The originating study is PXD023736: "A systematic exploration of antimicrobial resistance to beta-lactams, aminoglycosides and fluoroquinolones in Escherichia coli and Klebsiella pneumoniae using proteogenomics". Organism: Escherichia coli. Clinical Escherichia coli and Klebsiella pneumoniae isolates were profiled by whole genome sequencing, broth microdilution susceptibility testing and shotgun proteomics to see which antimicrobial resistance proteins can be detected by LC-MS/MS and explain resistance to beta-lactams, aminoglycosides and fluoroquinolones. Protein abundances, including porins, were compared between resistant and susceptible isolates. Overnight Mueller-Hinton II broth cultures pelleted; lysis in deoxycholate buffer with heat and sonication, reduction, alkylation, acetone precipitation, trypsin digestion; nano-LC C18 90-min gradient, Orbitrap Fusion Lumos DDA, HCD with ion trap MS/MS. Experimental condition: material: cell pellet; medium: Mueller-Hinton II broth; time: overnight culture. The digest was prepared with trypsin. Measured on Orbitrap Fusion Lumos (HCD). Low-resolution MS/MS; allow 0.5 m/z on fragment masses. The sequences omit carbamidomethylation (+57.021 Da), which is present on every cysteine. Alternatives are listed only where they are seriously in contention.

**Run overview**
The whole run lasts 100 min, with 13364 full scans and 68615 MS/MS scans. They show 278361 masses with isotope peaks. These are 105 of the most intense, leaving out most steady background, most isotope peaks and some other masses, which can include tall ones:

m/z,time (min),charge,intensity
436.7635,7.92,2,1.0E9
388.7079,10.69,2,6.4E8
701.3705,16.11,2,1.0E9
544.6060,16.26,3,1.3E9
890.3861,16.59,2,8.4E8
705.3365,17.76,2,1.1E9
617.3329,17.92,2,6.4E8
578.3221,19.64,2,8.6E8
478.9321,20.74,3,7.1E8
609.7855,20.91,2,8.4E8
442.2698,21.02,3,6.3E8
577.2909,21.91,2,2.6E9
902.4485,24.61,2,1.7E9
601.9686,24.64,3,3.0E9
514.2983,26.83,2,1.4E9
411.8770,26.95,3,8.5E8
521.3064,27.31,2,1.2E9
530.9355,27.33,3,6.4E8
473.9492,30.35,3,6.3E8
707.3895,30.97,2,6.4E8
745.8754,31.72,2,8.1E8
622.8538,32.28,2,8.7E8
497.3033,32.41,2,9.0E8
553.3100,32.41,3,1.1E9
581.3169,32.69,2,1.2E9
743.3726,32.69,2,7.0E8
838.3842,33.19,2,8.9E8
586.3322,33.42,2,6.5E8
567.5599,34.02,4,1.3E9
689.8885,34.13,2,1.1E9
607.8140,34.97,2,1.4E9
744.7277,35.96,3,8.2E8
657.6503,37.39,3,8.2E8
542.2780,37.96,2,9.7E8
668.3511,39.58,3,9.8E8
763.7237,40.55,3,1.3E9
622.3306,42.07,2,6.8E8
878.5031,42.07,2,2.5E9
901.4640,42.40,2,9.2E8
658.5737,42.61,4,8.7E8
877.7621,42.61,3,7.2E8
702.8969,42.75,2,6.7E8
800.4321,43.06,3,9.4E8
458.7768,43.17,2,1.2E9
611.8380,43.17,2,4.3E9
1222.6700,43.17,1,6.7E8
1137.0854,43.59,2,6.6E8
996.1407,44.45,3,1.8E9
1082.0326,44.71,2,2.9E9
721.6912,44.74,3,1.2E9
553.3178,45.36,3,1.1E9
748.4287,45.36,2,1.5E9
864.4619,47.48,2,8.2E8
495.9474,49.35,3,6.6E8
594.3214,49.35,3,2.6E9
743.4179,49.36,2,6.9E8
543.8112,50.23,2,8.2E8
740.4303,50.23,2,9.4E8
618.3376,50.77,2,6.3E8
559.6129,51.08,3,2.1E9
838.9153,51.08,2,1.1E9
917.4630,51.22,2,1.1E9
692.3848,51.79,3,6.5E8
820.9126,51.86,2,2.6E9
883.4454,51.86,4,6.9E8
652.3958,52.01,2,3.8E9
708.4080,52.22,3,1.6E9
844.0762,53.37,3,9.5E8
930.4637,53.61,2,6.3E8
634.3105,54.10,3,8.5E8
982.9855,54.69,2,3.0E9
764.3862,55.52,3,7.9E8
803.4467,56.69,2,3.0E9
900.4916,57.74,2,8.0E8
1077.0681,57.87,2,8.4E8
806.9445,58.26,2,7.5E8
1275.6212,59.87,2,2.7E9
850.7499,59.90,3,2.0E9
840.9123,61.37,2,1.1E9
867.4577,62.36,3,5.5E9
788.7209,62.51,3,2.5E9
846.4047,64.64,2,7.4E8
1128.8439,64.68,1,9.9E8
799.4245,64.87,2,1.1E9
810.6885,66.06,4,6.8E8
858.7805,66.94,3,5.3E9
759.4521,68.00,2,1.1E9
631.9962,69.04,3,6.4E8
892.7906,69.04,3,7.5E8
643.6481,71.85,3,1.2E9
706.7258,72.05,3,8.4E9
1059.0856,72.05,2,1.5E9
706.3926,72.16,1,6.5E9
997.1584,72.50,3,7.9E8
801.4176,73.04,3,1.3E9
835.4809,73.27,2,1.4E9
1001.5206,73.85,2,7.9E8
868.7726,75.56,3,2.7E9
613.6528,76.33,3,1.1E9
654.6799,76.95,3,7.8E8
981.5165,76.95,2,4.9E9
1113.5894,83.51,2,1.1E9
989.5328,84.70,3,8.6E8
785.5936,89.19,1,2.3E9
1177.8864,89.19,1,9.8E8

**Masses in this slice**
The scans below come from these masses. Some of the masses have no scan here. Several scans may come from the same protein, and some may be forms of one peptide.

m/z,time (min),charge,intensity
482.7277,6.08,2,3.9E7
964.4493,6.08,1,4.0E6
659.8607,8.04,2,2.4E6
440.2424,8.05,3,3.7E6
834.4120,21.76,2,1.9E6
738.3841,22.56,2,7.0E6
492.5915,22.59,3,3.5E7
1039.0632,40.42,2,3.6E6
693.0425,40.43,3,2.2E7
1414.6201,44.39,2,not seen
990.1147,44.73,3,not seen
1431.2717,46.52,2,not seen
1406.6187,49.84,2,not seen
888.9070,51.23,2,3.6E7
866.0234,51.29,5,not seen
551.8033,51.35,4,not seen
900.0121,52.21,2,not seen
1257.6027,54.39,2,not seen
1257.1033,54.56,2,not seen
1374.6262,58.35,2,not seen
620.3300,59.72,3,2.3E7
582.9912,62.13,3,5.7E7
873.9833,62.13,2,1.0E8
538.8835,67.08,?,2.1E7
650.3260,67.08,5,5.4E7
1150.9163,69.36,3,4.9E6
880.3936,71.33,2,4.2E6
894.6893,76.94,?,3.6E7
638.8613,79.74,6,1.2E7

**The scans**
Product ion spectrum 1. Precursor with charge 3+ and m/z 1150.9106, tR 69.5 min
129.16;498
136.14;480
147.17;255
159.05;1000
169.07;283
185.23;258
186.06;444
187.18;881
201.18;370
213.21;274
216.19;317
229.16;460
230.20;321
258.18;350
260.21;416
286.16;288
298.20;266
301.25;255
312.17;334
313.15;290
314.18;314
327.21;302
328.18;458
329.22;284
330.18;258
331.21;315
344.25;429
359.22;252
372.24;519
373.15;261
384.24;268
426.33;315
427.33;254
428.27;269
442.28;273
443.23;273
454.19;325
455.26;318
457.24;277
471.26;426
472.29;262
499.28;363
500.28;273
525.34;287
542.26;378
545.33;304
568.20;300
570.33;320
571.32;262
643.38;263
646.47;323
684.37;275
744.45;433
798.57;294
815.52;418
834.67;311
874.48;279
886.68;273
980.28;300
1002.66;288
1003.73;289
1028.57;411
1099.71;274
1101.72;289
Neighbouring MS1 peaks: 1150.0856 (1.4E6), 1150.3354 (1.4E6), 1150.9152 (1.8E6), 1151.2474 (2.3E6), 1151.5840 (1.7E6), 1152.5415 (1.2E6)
Ions assigned: y1-H2O at 129.16, imm Y at 136.14, y1 at 147.17, b2-H2O at 169.07, b2 at 187.18, b3 at 258.18, y2 at 260.21, y3 at 359.22, b4 at 372.24, b5-NH3 at 442.28, y5 at 545.33, b6-NH3 at 570.33, y6 at 646.47, b7-H2O at 684.37, b16-H2O(2+) at 798.57, b8 at 815.52, y15(2+) at 834.67, y8 at 874.48, y9 at 1002.66, y19-H2O(2+) at 1003.73, y10 at 1101.72
Best match: SVANSQDIDLVVDAN[Deamidated]AVAYNSSDVKDITADVLK
Confidence in the match: speculative, 30%
Other possibilities: SVANSQDIDLVVDANAVAYN[Deamidated]SSDVKDITADVLK - speculative, 25%; SVAN[Deamidated]SQDIDLVVDANAVAYNSSDVKDITADVLK - speculative, 15%; SVANSQDIDLVVDANAVAYNSSDVKDITADVLK via the M+1 peak - speculative, 10%; other - speculative, 20%

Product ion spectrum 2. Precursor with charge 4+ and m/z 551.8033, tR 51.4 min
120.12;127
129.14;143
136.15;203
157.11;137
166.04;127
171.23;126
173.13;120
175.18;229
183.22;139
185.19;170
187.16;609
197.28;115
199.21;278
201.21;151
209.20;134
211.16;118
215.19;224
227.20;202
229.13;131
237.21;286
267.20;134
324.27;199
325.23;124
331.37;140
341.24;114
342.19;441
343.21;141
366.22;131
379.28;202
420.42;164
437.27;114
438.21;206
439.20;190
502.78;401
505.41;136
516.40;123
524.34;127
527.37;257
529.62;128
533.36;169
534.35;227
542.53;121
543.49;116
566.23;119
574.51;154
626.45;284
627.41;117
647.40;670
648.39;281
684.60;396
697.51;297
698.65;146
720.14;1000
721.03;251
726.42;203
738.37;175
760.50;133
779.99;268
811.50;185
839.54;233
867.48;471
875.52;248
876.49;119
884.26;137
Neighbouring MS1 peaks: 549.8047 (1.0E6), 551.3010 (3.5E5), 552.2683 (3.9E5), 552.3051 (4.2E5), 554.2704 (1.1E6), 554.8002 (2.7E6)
Ions assigned: a1 at 129.14, y1 at 175.18, y2-NH3 at 215.19, y7(2+) at 420.42, b4 at 527.37, b5 at 626.45, b5 13C at 627.41, b6 or y13(2+) at 697.51, y6 at 726.42, b7 at 811.50, y7 at 839.54
Best match: RWLAVANPSLSAVLDEHLGR
Confidence in the match: firm, 99%

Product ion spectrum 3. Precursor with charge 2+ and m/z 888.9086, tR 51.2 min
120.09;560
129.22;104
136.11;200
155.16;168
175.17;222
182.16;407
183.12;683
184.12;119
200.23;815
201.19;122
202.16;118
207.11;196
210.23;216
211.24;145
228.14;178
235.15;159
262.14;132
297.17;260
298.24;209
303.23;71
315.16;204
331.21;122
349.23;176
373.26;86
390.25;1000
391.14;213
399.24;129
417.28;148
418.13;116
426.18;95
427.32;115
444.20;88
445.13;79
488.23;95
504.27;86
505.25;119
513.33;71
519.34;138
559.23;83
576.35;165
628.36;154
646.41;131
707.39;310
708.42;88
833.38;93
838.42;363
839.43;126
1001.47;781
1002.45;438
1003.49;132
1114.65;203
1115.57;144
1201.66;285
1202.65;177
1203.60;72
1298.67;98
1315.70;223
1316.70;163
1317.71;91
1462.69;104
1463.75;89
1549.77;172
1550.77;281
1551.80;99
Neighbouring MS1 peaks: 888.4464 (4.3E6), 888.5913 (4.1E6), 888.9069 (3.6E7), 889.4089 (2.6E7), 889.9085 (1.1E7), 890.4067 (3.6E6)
Ions assigned: imm F at 120.09, imm Y at 136.11, y1 at 175.17, a2 at 200.23, b2-H2O at 210.23, b2 at 228.14, b3-H2O at 297.17, y3 at 303.23, b3 at 315.16, y4-NH3 at 373.26, y4 at 390.25, y4 13C at 391.14, b4-H2O at 444.20, y5-NH3 at 488.23, y5 at 505.25, b5-NH3 or y6-NH3 at 559.23, y6 or b5 at 576.35, b6-NH3 at 646.41, y7 at 707.39, y7 13C at 708.42, y8 at 838.42, y8 13C at 839.43, y9 at 1001.47, y9 13C at 1002.45, y10 at 1114.65, y10 13C at 1115.57, y11 or b10 at 1201.66, y12 at 1315.70, y12 13C at 1316.70, y13 at 1462.69, y13 13C at 1463.75, y14 at 1549.77
Best match: QVSFNSIYMMADSGAR
Confidence in the match: firm, 99%

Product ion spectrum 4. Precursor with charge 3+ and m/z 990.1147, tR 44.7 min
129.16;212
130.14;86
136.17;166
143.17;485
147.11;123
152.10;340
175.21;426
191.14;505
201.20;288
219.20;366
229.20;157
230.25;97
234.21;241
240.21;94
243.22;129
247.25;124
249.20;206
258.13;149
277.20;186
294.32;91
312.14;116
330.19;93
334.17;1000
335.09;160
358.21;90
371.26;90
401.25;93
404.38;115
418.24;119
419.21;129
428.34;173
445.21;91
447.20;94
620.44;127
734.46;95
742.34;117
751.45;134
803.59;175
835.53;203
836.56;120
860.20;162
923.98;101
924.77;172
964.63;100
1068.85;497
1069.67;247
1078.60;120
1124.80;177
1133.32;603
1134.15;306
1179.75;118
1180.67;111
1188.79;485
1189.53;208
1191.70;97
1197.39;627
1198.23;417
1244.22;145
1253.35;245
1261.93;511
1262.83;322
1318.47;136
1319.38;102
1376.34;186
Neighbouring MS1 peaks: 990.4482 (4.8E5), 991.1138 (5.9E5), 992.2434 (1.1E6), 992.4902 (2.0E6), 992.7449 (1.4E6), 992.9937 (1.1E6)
Ions assigned: y2(2+) at 152.10, y1 at 175.21, a2 at 191.14, b2-H2O at 201.20, b2 at 219.20, b3 at 334.17, y3 at 404.38, b4 at 447.20, y5 at 620.44, y6 at 734.46, b12-H2O(2+) at 751.45, y13(2+) at 803.59, y7 at 835.53, y7 13C at 836.56, y14(2+) at 860.20, y15(2+) at 923.98, y8 at 964.63, y17(2+) at 1068.85, y9 at 1078.60, y18(2+) at 1133.32, y10 at 1191.70, y19(2+) at 1197.39, y20(2+) at 1261.93, y21(2+) at 1318.47
Best match: SMDLEQECEQLREELNETNSETKR
Confidence in the match: firm, 99%

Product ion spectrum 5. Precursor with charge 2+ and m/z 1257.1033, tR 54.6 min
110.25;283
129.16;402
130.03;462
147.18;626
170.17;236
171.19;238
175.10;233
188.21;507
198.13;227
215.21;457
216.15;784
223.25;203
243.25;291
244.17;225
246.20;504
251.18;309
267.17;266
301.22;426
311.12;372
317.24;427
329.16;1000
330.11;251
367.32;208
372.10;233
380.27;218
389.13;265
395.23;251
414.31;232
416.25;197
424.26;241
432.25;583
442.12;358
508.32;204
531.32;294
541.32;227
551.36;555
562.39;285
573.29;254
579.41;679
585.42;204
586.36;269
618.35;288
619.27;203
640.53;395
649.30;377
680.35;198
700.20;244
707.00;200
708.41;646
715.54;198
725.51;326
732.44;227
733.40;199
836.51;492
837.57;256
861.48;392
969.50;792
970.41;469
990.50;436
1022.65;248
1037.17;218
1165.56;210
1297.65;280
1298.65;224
Ions assigned: y1-H2O at 129.16, y1 at 147.18, a2 at 188.21, b2-H2O at 198.13, b2 at 216.15, y2 at 246.20, a3 at 301.22, b3-H2O at 311.12, y3 at 317.24, b3 at 329.16, a4 or y4-H2O at 414.31, b4-H2O at 424.26, y4 at 432.25, y5 at 531.32, a5 at 551.36, b5-NH3 at 562.39, b5 at 579.41, y6 at 618.35, b10(2+) at 649.30, a6 at 680.35, b6 at 708.41, y7 at 732.44, b7 at 836.51, b7 13C at 837.57, y8 at 861.48, y9 at 990.50, b8 at 1022.65, b9-NH3 at 1165.56, b10 at 1297.65, b10 13C at 1298.65
Best match: NTLLHEQWCDLLEENSVDAVK
Confidence in the match: firm, 99%

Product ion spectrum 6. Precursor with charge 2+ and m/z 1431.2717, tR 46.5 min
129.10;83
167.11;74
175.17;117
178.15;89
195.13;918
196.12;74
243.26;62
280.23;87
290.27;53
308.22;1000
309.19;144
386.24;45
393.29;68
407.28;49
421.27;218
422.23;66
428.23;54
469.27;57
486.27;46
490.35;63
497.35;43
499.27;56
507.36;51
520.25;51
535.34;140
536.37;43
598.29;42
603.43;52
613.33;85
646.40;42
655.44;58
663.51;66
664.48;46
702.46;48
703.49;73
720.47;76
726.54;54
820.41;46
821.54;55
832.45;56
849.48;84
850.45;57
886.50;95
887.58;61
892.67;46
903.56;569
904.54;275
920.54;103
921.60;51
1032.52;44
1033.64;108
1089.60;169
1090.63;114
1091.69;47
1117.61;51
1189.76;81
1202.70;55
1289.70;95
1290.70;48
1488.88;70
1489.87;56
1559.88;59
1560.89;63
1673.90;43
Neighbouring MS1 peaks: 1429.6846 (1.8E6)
Ions assigned: a2 at 167.11, y1 at 175.17, b2-NH3 at 178.15, b2 at 195.13, a3 at 280.23, b3-H2O at 290.27, b3 at 308.22, a4 at 393.29, y3 at 407.28, b4 at 421.27, b4 13C at 422.23, a5 at 507.36, y4 at 520.25, b5 at 535.34, b5 13C at 536.37, b6-NH3 at 646.40, b6 at 663.51, b7-H2O at 702.46, b7-NH3 at 703.49, b7 at 720.47, a8 at 821.54, b8-NH3 at 832.45, b8 at 849.48, b8 13C at 850.45, y8-NH3 or y17(2+) at 886.50, a9 at 892.67, y8 at 903.56, y8 13C at 904.54, b9 at 920.54, b9 13C at 921.60, y9 at 1032.52, b10 at 1033.64, y10 at 1089.60, b11 at 1090.63, b11 13C at 1091.69, b12 at 1189.76, y11 at 1202.70, y12 at 1289.70, y12 13C at 1290.70, y14 at 1488.88, y14 13C at 1489.87, y15 at 1559.88, y15 13C at 1560.89
Best match: GHIINKGEAIGVIAAQSIGEPGTQLTMR
Confidence in the match: firm, 99%

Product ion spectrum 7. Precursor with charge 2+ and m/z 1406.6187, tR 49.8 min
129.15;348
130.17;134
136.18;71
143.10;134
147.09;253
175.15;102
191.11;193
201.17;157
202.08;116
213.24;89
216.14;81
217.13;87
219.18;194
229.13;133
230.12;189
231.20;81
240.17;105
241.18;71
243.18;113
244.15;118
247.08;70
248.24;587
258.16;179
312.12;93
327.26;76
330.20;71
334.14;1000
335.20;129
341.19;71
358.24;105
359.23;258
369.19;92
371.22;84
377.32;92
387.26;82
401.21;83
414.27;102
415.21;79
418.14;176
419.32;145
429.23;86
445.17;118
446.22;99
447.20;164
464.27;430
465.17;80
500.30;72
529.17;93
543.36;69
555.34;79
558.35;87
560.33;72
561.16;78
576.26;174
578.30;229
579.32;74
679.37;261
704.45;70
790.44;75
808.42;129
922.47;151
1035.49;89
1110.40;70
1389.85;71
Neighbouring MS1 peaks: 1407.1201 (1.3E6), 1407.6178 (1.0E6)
Compared with scan 4, this peptide measures about 156.10 Da lighter. Shared peaks include scan 4's b2, b3 and b4. Moved by the same mass: that scan's y3 to 248.24 (y2 here), y5 to 464.27 (y4 here), y6 to 578.30 (y5 here), y7 to 679.37 (y6 here), y8 to 808.42 (y7 here).
Ions assigned: y1-H2O at 129.15, y1 at 147.09, a2 at 191.11, b2-H2O at 201.17, b2 at 219.18, y2-H2O at 230.12, y2 at 248.24, b3 at 334.14, y3-H2O at 359.23, y3 at 377.32, b4-H2O at 429.23, b4 at 447.20, y4 at 464.27, y4 13C at 465.17, b5-H2O at 558.35, y5-H2O at 560.33, y5-NH3 at 561.16, b5 at 576.26, y5 at 578.30, y5 13C at 579.32, y6 at 679.37, b6 at 704.45, y7-H2O at 790.44, y7 at 808.42, y8 at 922.47, y9 at 1035.49
Best match: SMDLEQECEQLREELNETNSETK
Confidence in the match: firm, 99%

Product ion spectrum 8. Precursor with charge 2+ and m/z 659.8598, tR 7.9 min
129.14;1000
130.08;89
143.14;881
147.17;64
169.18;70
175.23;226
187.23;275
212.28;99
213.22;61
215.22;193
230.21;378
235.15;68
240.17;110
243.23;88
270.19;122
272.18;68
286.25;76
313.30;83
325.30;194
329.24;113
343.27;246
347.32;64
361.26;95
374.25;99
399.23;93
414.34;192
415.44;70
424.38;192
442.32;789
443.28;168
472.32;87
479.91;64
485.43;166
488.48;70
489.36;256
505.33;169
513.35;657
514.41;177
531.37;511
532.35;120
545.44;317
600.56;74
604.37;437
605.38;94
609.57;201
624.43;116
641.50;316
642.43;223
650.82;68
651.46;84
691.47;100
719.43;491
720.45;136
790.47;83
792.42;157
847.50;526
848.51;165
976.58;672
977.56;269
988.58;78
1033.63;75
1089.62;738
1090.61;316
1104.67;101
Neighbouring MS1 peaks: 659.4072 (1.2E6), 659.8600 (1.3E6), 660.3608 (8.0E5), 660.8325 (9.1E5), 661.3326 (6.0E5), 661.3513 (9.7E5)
Ions assigned: y1 at 175.23, b2-H2O at 212.28, b2 at 230.21, y2-NH3 at 286.25, b3-H2O at 325.30, b3 at 343.27, y3 at 374.25, y7(2+) at 424.38, b4 at 472.32, y8-H2O(2+) at 479.91, y4 at 505.33, y9(2+) at 545.44, y5 at 604.37, y5 13C at 605.38, y10(2+) at 609.57, p-H2O(2+) at 650.82, y6 at 719.43, y6 13C at 720.45, y7 at 847.50, y7 13C at 848.51, y8 at 976.58, y8 13C at 977.56, a9 at 988.58, y9 at 1089.62, y9 13C at 1090.61
Best match: TKLEKDVMAQR
Confidence in the match: firm, 99%

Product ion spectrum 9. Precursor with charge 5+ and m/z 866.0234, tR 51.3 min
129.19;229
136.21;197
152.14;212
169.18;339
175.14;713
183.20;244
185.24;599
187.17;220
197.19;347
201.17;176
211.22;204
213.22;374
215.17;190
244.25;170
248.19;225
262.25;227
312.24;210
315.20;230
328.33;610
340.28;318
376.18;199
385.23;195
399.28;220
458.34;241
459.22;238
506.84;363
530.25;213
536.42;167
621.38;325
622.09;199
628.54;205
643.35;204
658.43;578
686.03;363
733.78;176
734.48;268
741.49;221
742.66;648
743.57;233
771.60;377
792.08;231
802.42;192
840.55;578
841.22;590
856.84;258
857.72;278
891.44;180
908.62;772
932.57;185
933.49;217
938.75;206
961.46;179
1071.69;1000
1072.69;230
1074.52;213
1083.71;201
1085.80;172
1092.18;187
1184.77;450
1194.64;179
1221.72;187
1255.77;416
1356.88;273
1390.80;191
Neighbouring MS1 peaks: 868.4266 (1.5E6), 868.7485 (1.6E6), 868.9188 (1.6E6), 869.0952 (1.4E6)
Ions assigned: y1 at 175.14, a2 at 185.24, b2 at 213.22, b3 at 328.33, a4 at 399.28, y8(2+) at 506.84, y11(2+) at 621.38, y12(2+) at 686.03, b7 at 741.49, y13(2+) at 742.66, y14(2+) at 792.08, y15(2+) at 840.55, y25(3+) at 938.75, y29(3+) at 1092.18, y10 at 1184.77
Best match: LVDVAQDLVVTEDDCGTHEGIM[Oxidation]MTPVIEGGDVKEPLRDR via the M+1 peak
Confidence in the match: tentative, 40%
Other possibilities: other - tentative, 60%

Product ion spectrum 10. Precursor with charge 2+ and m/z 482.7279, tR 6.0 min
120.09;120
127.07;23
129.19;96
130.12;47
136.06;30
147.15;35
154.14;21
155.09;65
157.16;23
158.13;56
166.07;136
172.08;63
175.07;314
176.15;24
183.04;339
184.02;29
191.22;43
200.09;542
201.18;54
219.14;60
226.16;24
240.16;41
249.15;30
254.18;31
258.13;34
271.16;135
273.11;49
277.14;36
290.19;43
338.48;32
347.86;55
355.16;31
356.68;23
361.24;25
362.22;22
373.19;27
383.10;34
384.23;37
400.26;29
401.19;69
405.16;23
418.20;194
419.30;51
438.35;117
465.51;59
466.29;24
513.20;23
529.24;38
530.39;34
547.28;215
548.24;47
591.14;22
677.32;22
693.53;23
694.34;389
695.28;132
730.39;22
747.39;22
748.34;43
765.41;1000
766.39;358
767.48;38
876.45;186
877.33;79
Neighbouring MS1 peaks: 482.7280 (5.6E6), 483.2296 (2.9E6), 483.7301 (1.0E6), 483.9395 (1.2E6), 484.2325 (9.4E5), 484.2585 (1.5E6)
Ions assigned: imm F at 120.09, y1-H2O at 157.16, y1-NH3 at 158.13, a2 at 172.08, y1 at 175.07, b2-NH3 at 183.04, b2 at 200.09, b3-NH3 at 254.18, b3 at 271.16, y2-NH3 at 273.11, y2 at 290.19, y3 or b4 at 418.20, y7-H2O(2+) at 438.35, y4 or b5 at 547.28, y5-NH3 at 677.32, y5 at 694.34, y5 13C at 695.28, y6-H2O at 747.39, y6-NH3 at 748.34, y6 at 765.41, y6 13C at 766.39, y7-NH3 at 876.45, y7-NH3 13C at 877.33
Best match: AQAFEQDR
Confidence in the match: firm, 99%

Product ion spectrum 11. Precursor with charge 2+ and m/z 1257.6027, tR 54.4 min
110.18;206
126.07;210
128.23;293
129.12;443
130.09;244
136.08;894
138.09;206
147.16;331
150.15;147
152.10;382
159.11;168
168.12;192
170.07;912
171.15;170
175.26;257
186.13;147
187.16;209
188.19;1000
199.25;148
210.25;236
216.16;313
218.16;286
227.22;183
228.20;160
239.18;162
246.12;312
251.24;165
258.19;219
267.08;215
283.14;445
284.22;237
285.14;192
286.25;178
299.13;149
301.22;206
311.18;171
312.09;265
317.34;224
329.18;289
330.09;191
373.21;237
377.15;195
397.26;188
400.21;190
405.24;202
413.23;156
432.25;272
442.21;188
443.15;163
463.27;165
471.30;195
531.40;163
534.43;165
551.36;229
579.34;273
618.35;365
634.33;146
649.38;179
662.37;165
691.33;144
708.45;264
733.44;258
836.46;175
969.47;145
Relative to scan 5, the neutral mass is about 1.00 Da heavier. Recurring here: scan 5's b6, b7, y1, y2, y3, y4, y5 and y6.
Ions assigned: imm H at 110.18, y1-H2O at 129.12, y1 at 147.16, imm W at 159.11, a2 at 188.19, b2 at 216.16, y2 at 246.12, a3 at 301.22, b3-H2O at 311.18, b3-NH3 at 312.09, y3 at 317.34, b3 at 329.18, y4 at 432.25, b4 at 442.21, y5 at 531.40, a5 at 551.36, b5 at 579.34, y6 at 618.35, b6-NH3 at 691.33, b6 at 708.45, y7 at 733.44, b7 at 836.46
Best match: NTLLHEQWCDLLEEN[Deamidated]SVDAVK
Confidence in the match: tentative, 60%
Other possibilities: NTLLHEQWCDLLEENSVDAVK via the M+1 peak - tentative, 40%

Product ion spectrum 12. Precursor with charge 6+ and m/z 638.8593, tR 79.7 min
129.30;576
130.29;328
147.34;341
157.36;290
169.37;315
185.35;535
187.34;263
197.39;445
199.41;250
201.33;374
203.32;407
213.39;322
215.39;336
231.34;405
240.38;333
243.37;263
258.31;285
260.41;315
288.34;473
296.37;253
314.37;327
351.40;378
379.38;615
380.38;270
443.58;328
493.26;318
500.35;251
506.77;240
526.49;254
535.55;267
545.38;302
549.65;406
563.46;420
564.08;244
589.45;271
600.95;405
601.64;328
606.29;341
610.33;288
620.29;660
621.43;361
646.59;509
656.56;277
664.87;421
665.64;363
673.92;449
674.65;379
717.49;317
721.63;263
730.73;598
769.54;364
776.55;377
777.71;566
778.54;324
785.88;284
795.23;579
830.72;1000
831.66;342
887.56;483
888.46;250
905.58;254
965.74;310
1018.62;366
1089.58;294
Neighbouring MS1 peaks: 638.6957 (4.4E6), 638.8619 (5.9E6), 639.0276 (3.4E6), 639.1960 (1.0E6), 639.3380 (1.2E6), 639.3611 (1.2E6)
Ions assigned: -
Best match: unidentified

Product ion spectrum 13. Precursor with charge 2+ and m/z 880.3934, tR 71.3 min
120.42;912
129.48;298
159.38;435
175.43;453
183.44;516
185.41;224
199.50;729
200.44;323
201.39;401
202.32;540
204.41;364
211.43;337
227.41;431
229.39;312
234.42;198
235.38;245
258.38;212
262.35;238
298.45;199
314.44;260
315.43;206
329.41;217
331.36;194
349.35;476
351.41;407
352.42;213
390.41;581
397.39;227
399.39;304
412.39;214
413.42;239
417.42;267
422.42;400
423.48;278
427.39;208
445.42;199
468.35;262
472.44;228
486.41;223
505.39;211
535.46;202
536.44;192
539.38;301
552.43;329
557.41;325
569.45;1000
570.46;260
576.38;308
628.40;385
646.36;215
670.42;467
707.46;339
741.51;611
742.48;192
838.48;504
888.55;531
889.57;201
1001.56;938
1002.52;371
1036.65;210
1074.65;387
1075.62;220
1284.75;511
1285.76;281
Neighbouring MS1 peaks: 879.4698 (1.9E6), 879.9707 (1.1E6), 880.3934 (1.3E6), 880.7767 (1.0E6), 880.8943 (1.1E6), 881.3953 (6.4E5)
Relative to scan 3, this peptide measures about 17.03 Da lighter. The peaks in common include that scan's y1, y4, y5, y7, y8 and y9. Shifted by that mass: scan 3's b3 to 298.45.
Ions assigned: imm F at 120.42, y1 at 175.43, b3 at 298.45, y4 at 390.41, a4 at 417.42, b4-H2O at 427.39, b4 at 445.42, y5 at 505.39, y6 at 576.38, b6-H2O at 628.40, b6 at 646.36, y7 at 707.46, b7-H2O at 741.51, y8 at 838.48, y9 at 1001.56, y9 13C at 1002.52, b9-NH3 at 1036.65
Best match: [Gln->pyro-Glu]-QVSFNSIYMMADSGAR
Confidence in the match: firm, 99%

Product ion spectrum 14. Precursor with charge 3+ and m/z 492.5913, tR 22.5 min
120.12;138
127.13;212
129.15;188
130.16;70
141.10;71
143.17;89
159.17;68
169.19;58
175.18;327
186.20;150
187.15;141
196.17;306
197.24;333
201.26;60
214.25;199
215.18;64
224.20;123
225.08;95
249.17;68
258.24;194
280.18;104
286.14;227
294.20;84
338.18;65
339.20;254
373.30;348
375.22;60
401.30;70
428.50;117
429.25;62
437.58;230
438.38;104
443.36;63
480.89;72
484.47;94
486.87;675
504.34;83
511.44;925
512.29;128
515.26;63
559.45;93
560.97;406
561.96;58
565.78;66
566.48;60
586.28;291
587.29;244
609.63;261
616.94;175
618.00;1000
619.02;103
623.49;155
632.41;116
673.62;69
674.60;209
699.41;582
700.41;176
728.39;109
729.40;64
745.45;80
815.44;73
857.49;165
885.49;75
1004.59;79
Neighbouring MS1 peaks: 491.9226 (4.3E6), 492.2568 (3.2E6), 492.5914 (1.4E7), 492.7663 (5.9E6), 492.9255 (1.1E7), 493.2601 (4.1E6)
Ions assigned: imm F at 120.12, y1 at 175.18, a2 at 214.25, b2-H2O at 224.20, y4(2+) at 280.18, y2-H2O at 286.14, b3-H2O at 338.18, b3-NH3 at 339.20, y6(2+) at 373.30, y7(2+) at 437.58, p-H2O(3+) at 486.87, y8(2+) at 511.44, y4 at 559.45, y9(2+) at 560.97, y10(2+) at 618.00, y11(2+) at 674.60, y6-NH3 at 728.39, y6-NH3 13C at 729.40, y6 at 745.45
Best match: QLNVFEGERVER
Confidence in the match: firm, 99%

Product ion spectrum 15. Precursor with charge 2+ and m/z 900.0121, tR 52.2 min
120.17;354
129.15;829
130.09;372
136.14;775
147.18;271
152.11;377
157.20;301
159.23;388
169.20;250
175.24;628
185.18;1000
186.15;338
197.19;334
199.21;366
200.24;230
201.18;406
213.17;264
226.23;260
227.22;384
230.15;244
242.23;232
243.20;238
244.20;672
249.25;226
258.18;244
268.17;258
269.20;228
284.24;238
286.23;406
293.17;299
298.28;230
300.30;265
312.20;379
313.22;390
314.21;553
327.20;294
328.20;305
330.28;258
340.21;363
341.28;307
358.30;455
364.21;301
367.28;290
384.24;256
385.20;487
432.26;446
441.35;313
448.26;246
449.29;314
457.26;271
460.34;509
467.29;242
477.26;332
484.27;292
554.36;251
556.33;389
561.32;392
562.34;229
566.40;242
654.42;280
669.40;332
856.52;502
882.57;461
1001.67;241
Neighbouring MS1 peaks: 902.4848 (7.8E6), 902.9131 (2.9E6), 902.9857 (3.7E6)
Ions assigned: y1-H2O at 129.15, imm Y at 136.14, y1 at 147.18, a2 at 157.20, b2 at 185.18, y2-H2O at 226.23, y2 at 244.20, a3 at 286.23, b3 at 314.21, y3-H2O at 340.21, y3 at 358.30, a4 at 449.29, y4 at 457.26, b4 at 477.26, y5 at 556.33, y8 at 882.57
Best match: LAEYIAQQLNVVVNPK
Confidence in the match: good, 90%

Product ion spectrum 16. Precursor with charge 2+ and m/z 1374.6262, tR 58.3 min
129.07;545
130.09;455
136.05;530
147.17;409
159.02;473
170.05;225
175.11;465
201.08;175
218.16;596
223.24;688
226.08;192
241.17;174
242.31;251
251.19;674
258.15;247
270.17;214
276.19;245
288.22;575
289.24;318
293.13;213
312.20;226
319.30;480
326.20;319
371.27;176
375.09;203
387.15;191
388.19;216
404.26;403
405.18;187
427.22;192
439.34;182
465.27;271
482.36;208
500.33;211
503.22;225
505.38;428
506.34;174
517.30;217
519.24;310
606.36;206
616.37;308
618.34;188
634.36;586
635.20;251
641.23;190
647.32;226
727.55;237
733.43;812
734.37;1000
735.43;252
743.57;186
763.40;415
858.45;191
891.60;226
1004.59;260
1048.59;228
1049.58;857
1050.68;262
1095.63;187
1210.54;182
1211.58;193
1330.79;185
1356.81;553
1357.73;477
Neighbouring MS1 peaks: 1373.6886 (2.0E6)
Ions assigned: y1-H2O at 129.07, imm Y at 136.05, y1 at 147.17, imm W at 159.02, y2 at 218.16, a2 at 223.24, b2 at 251.19, y3 at 319.30, b4 at 465.27, y4 at 505.38, y4 13C at 506.34, y5-H2O at 616.37, y5 at 634.36, y5 13C at 635.20, y6 at 763.40, y7 at 891.60, y8 at 1004.59, b9 at 1095.63, b10 at 1210.54
Best match: SYVDCQDKVDELYELQEEWTAK
Confidence in the match: firm, 99%

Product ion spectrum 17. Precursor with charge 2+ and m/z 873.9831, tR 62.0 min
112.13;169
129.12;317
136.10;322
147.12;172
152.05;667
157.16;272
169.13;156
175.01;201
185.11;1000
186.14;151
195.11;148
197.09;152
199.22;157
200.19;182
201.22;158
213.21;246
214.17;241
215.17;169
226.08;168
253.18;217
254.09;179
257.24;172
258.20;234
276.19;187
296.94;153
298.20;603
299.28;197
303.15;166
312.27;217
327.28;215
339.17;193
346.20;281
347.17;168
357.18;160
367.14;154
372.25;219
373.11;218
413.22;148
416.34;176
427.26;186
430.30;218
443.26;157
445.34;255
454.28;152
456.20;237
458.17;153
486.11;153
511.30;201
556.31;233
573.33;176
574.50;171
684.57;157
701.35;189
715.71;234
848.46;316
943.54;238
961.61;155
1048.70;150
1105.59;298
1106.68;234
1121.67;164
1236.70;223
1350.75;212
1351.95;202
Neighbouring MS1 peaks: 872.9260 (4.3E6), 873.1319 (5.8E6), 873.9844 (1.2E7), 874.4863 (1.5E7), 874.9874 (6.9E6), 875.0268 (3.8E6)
Ions assigned: y1-H2O at 129.12, y1 at 147.12, a2 at 157.16, b2 at 185.11, y2-H2O at 257.24, b3 at 298.20, y3 at 346.20, y4-H2O at 427.26, y4 at 445.34, b5 at 511.30, y5-NH3 at 556.31, y5 at 573.33, y6 at 701.35, y7 at 848.46, y8 at 961.61, y9 at 1048.70, y10 at 1105.59, y10 13C at 1106.68, y11 at 1236.70, y12 at 1350.75, y12 13C at 1351.95
Best match: IAIVNMGSLFQQVAQK
Confidence in the match: firm, 99%

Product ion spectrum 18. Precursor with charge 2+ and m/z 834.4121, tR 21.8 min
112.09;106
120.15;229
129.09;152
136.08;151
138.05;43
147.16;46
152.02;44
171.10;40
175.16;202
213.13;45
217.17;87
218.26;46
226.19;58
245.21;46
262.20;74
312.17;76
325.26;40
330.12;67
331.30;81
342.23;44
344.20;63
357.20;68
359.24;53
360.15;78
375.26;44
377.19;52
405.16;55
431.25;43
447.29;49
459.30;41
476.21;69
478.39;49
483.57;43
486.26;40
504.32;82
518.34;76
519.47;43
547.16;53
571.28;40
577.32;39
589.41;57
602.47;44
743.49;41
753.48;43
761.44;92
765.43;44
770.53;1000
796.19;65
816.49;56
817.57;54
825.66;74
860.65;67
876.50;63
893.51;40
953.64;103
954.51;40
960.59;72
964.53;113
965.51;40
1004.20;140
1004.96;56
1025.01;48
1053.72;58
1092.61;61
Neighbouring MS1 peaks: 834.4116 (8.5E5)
Ions assigned: imm F at 120.15, y1 at 175.16, b2-NH3 at 213.13, b3-H2O at 359.24, b3-NH3 at 360.15, b3 at 377.19, b4-NH3 at 431.25, y4 at 547.16, y13-H2O(2+) at 761.44, y6 at 765.43, y13(2+) at 770.53, y7 at 893.51, y8 at 964.53, y8 13C at 965.51, y9 at 1092.61
Best match: QTFAQKAQAFEQDR
Confidence in the match: firm, 99%

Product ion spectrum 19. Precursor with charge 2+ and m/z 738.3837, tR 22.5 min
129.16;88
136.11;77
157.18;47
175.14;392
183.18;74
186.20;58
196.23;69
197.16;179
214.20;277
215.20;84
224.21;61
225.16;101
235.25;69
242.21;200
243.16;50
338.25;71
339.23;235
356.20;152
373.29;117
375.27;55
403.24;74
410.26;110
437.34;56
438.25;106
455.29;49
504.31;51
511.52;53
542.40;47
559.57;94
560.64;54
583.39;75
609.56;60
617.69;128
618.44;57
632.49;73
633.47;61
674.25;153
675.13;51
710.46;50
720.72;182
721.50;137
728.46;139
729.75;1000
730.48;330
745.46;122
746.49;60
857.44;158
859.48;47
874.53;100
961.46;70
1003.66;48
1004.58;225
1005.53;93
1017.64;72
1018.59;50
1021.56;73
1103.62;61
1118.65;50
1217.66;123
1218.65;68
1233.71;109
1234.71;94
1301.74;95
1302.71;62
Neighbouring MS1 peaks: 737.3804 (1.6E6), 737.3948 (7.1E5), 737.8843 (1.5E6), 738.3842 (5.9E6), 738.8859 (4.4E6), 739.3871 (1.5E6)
The same neutral mass as scan 14, at another charge and at about the same time. The peaks in common include that scan's y1, y4, y6, y6(2+) and y8(2+).
Ions assigned: y1-H2O at 157.18, y1 at 175.14, a2 at 214.20, b2-H2O at 224.21, b2-NH3 at 225.16, b2 at 242.21, b3-H2O at 338.25, b3-NH3 at 339.23, b3 at 356.20, y6(2+) at 373.29, y3 at 403.24, b4-H2O at 437.34, b4-NH3 at 438.25, b4 at 455.29, y8(2+) at 511.52, y4-NH3 at 542.40, y4 at 559.57, y6-NH3 at 728.46, p-H2O(2+) at 729.75, y6 at 745.46, y6 13C at 746.49, y7-NH3 at 857.44, y7 at 874.53, y8-H2O at 1003.66, y8-NH3 at 1004.58, y8-NH3 13C at 1005.53, y8 at 1021.56, y9-NH3 at 1103.62, y10-NH3 at 1217.66, y10-NH3 13C at 1218.65, y10 at 1234.71, b11 at 1301.74, b11 13C at 1302.71
Best match: QLNVFEGERVER
Confidence in the match: firm, 99%

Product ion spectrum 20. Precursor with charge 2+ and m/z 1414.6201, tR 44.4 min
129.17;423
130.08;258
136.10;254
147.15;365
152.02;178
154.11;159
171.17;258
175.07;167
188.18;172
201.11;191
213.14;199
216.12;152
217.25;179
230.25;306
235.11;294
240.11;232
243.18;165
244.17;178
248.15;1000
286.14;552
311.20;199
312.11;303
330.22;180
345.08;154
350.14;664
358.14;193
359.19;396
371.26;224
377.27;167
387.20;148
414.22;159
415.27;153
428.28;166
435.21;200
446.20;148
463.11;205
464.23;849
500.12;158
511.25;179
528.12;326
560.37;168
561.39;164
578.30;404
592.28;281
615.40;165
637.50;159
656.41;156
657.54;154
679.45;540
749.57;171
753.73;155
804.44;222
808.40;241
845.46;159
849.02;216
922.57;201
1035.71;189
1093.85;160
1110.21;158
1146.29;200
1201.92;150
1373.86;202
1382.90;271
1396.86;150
Compared with scan 7, this peptide measures about 16.00 Da heavier. Recurring here: that scan's y1, y2, y3, y4, y5, y6, y7 and y8. Shifted by that mass: scan 7's b2 to 235.11, b3 to 350.14, b4 to 463.11, b5 to 592.28.
Ions assigned: y1-H2O at 129.17, y1 at 147.15, b2 at 235.11, y2 at 248.15, b3 at 350.14, y3-H2O at 359.19, y3 at 377.27, a4 at 435.21, y4-H2O or b4-NH3 at 446.20, b4 at 463.11, y4 at 464.23, y5-H2O at 560.37, y5 at 578.30, b5 at 592.28, y6 at 679.45, y7 at 808.40, y8 at 922.57
Best match: SM[Oxidation]DLEQECEQLREELNETNSETK
Confidence in the match: firm, 99%

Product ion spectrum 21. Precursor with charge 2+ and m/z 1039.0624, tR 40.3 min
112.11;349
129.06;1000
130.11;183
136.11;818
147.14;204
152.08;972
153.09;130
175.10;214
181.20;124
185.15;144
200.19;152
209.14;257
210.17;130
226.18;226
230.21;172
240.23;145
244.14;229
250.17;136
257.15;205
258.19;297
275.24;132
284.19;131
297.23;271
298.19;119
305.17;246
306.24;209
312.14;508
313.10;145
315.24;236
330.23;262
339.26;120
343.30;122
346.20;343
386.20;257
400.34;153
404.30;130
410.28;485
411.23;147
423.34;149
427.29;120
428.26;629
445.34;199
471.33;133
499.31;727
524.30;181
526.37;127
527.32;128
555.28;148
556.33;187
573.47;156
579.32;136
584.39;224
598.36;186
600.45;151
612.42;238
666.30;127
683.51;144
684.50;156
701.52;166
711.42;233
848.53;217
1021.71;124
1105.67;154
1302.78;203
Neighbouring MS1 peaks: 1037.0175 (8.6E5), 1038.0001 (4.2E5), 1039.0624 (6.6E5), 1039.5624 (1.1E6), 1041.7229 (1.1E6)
Compared with scan 17, the neutral mass is about 330.16 Da heavier. Shared peaks include that scan's y1, y3, y4, y5, y6, y7 and y10.
Ions assigned: y1-H2O at 129.06, y1 at 147.14, y2-H2O at 257.15, y2-NH3 at 258.19, y2 at 275.24, b3-H2O at 297.23, b3 at 315.24, y3 at 346.20, a4 at 400.34, b4-H2O at 410.28, y4-H2O at 427.29, b4 at 428.26, y4 at 445.34, a5 at 471.33, b5 at 499.31, y5-H2O at 555.28, y5-NH3 at 556.33, y5 at 573.47, a6 at 584.39, b6 at 612.42, a7 at 683.51, y6 at 701.52, b7 at 711.42, y7 at 848.53, y10 at 1105.67
Best match: ADKIAIVNM[Oxidation]GSLFQQVAQK
Confidence in the match: firm, 99%

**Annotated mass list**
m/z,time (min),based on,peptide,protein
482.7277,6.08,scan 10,AQAFEQDR,skp
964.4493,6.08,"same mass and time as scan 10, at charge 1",AQAFEQDR,skp
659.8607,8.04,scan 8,TKLEKDVMAQR,skp
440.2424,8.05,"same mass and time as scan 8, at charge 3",TKLEKDVMAQR,skp
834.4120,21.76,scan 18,QTFAQKAQAFEQDR,skp
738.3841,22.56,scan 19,QLNVFEGERVER,rpoC
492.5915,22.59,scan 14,QLNVFEGERVER,rpoC
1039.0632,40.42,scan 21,ADKIAIVNM[Oxidation]GSLFQQVAQK,skp
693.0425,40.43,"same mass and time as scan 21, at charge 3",ADKIAIVNM[Oxidation]GSLFQQVAQK,skp
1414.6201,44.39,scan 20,SM[Oxidation]DLEQECEQLREELNETNSETK,rpoC
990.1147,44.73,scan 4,SMDLEQECEQLREELNETNSETKR,rpoC
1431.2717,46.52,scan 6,GHIINKGEAIGVIAAQSIGEPGTQLTMR,rpoC
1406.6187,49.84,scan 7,SMDLEQECEQLREELNETNSETK,rpoC
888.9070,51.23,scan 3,QVSFNSIYMMADSGAR,rpoC
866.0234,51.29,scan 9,LVDVAQDLVVTEDDCGTHEGIM[Oxidation]MTPVIEGGDVKEPLRDR via the M+1 peak (only a guess),"rpoC, if the peptide is right"
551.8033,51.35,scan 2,RWLAVANPSLSAVLDEHLGR,glgP
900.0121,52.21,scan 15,LAEYIAQQLNVVVNPK,glgP
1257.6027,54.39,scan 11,NTLLHEQWCDLLEEN[Deamidated]SVDAVK (uncertain),rpoC
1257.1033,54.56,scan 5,NTLLHEQWCDLLEENSVDAVK,rpoC
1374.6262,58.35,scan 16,SYVDCQDKVDELYELQEEWTAK,glgP
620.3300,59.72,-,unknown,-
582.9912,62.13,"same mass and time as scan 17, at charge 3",IAIVNMGSLFQQVAQK,skp
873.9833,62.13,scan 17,IAIVNMGSLFQQVAQK,skp
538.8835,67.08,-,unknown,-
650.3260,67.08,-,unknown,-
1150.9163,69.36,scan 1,SVANSQDIDLVVDAN[Deamidated]AVAYNSSDVKDITADVLK (only a guess),"skp, if the peptide is right"
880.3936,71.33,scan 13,[Gln->pyro-Glu]-QVSFNSIYMMADSGAR,rpoC
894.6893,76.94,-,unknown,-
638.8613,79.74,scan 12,unknown,-

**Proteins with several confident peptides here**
- Scans 2, 15 and 16: 3 peptides of Glycogen phosphorylase (glgP, P0AC86). These scans cover residues 472-491, 527-542 and 762-783 of its 815 residues.
- Scans 3, 4, 5, 6, 7, 11, 13, 14, 19 and 20: 6 peptides of DNA-directed RNA polymerase subunit beta' (rpoC, P0A8T8). These scans cover residues 191-214, 716-731, 861-881, 906-933 and 1195-1206 of its 1407 residues. Scan 9 may belong here too.
- Scans 8, 10, 17, 18 and 21: 5 peptides of Chaperone protein Skp (skp, P0AEU9). These scans cover residues 21-39 and 81-105 of its 161 residues. Scan 1 may belong here too.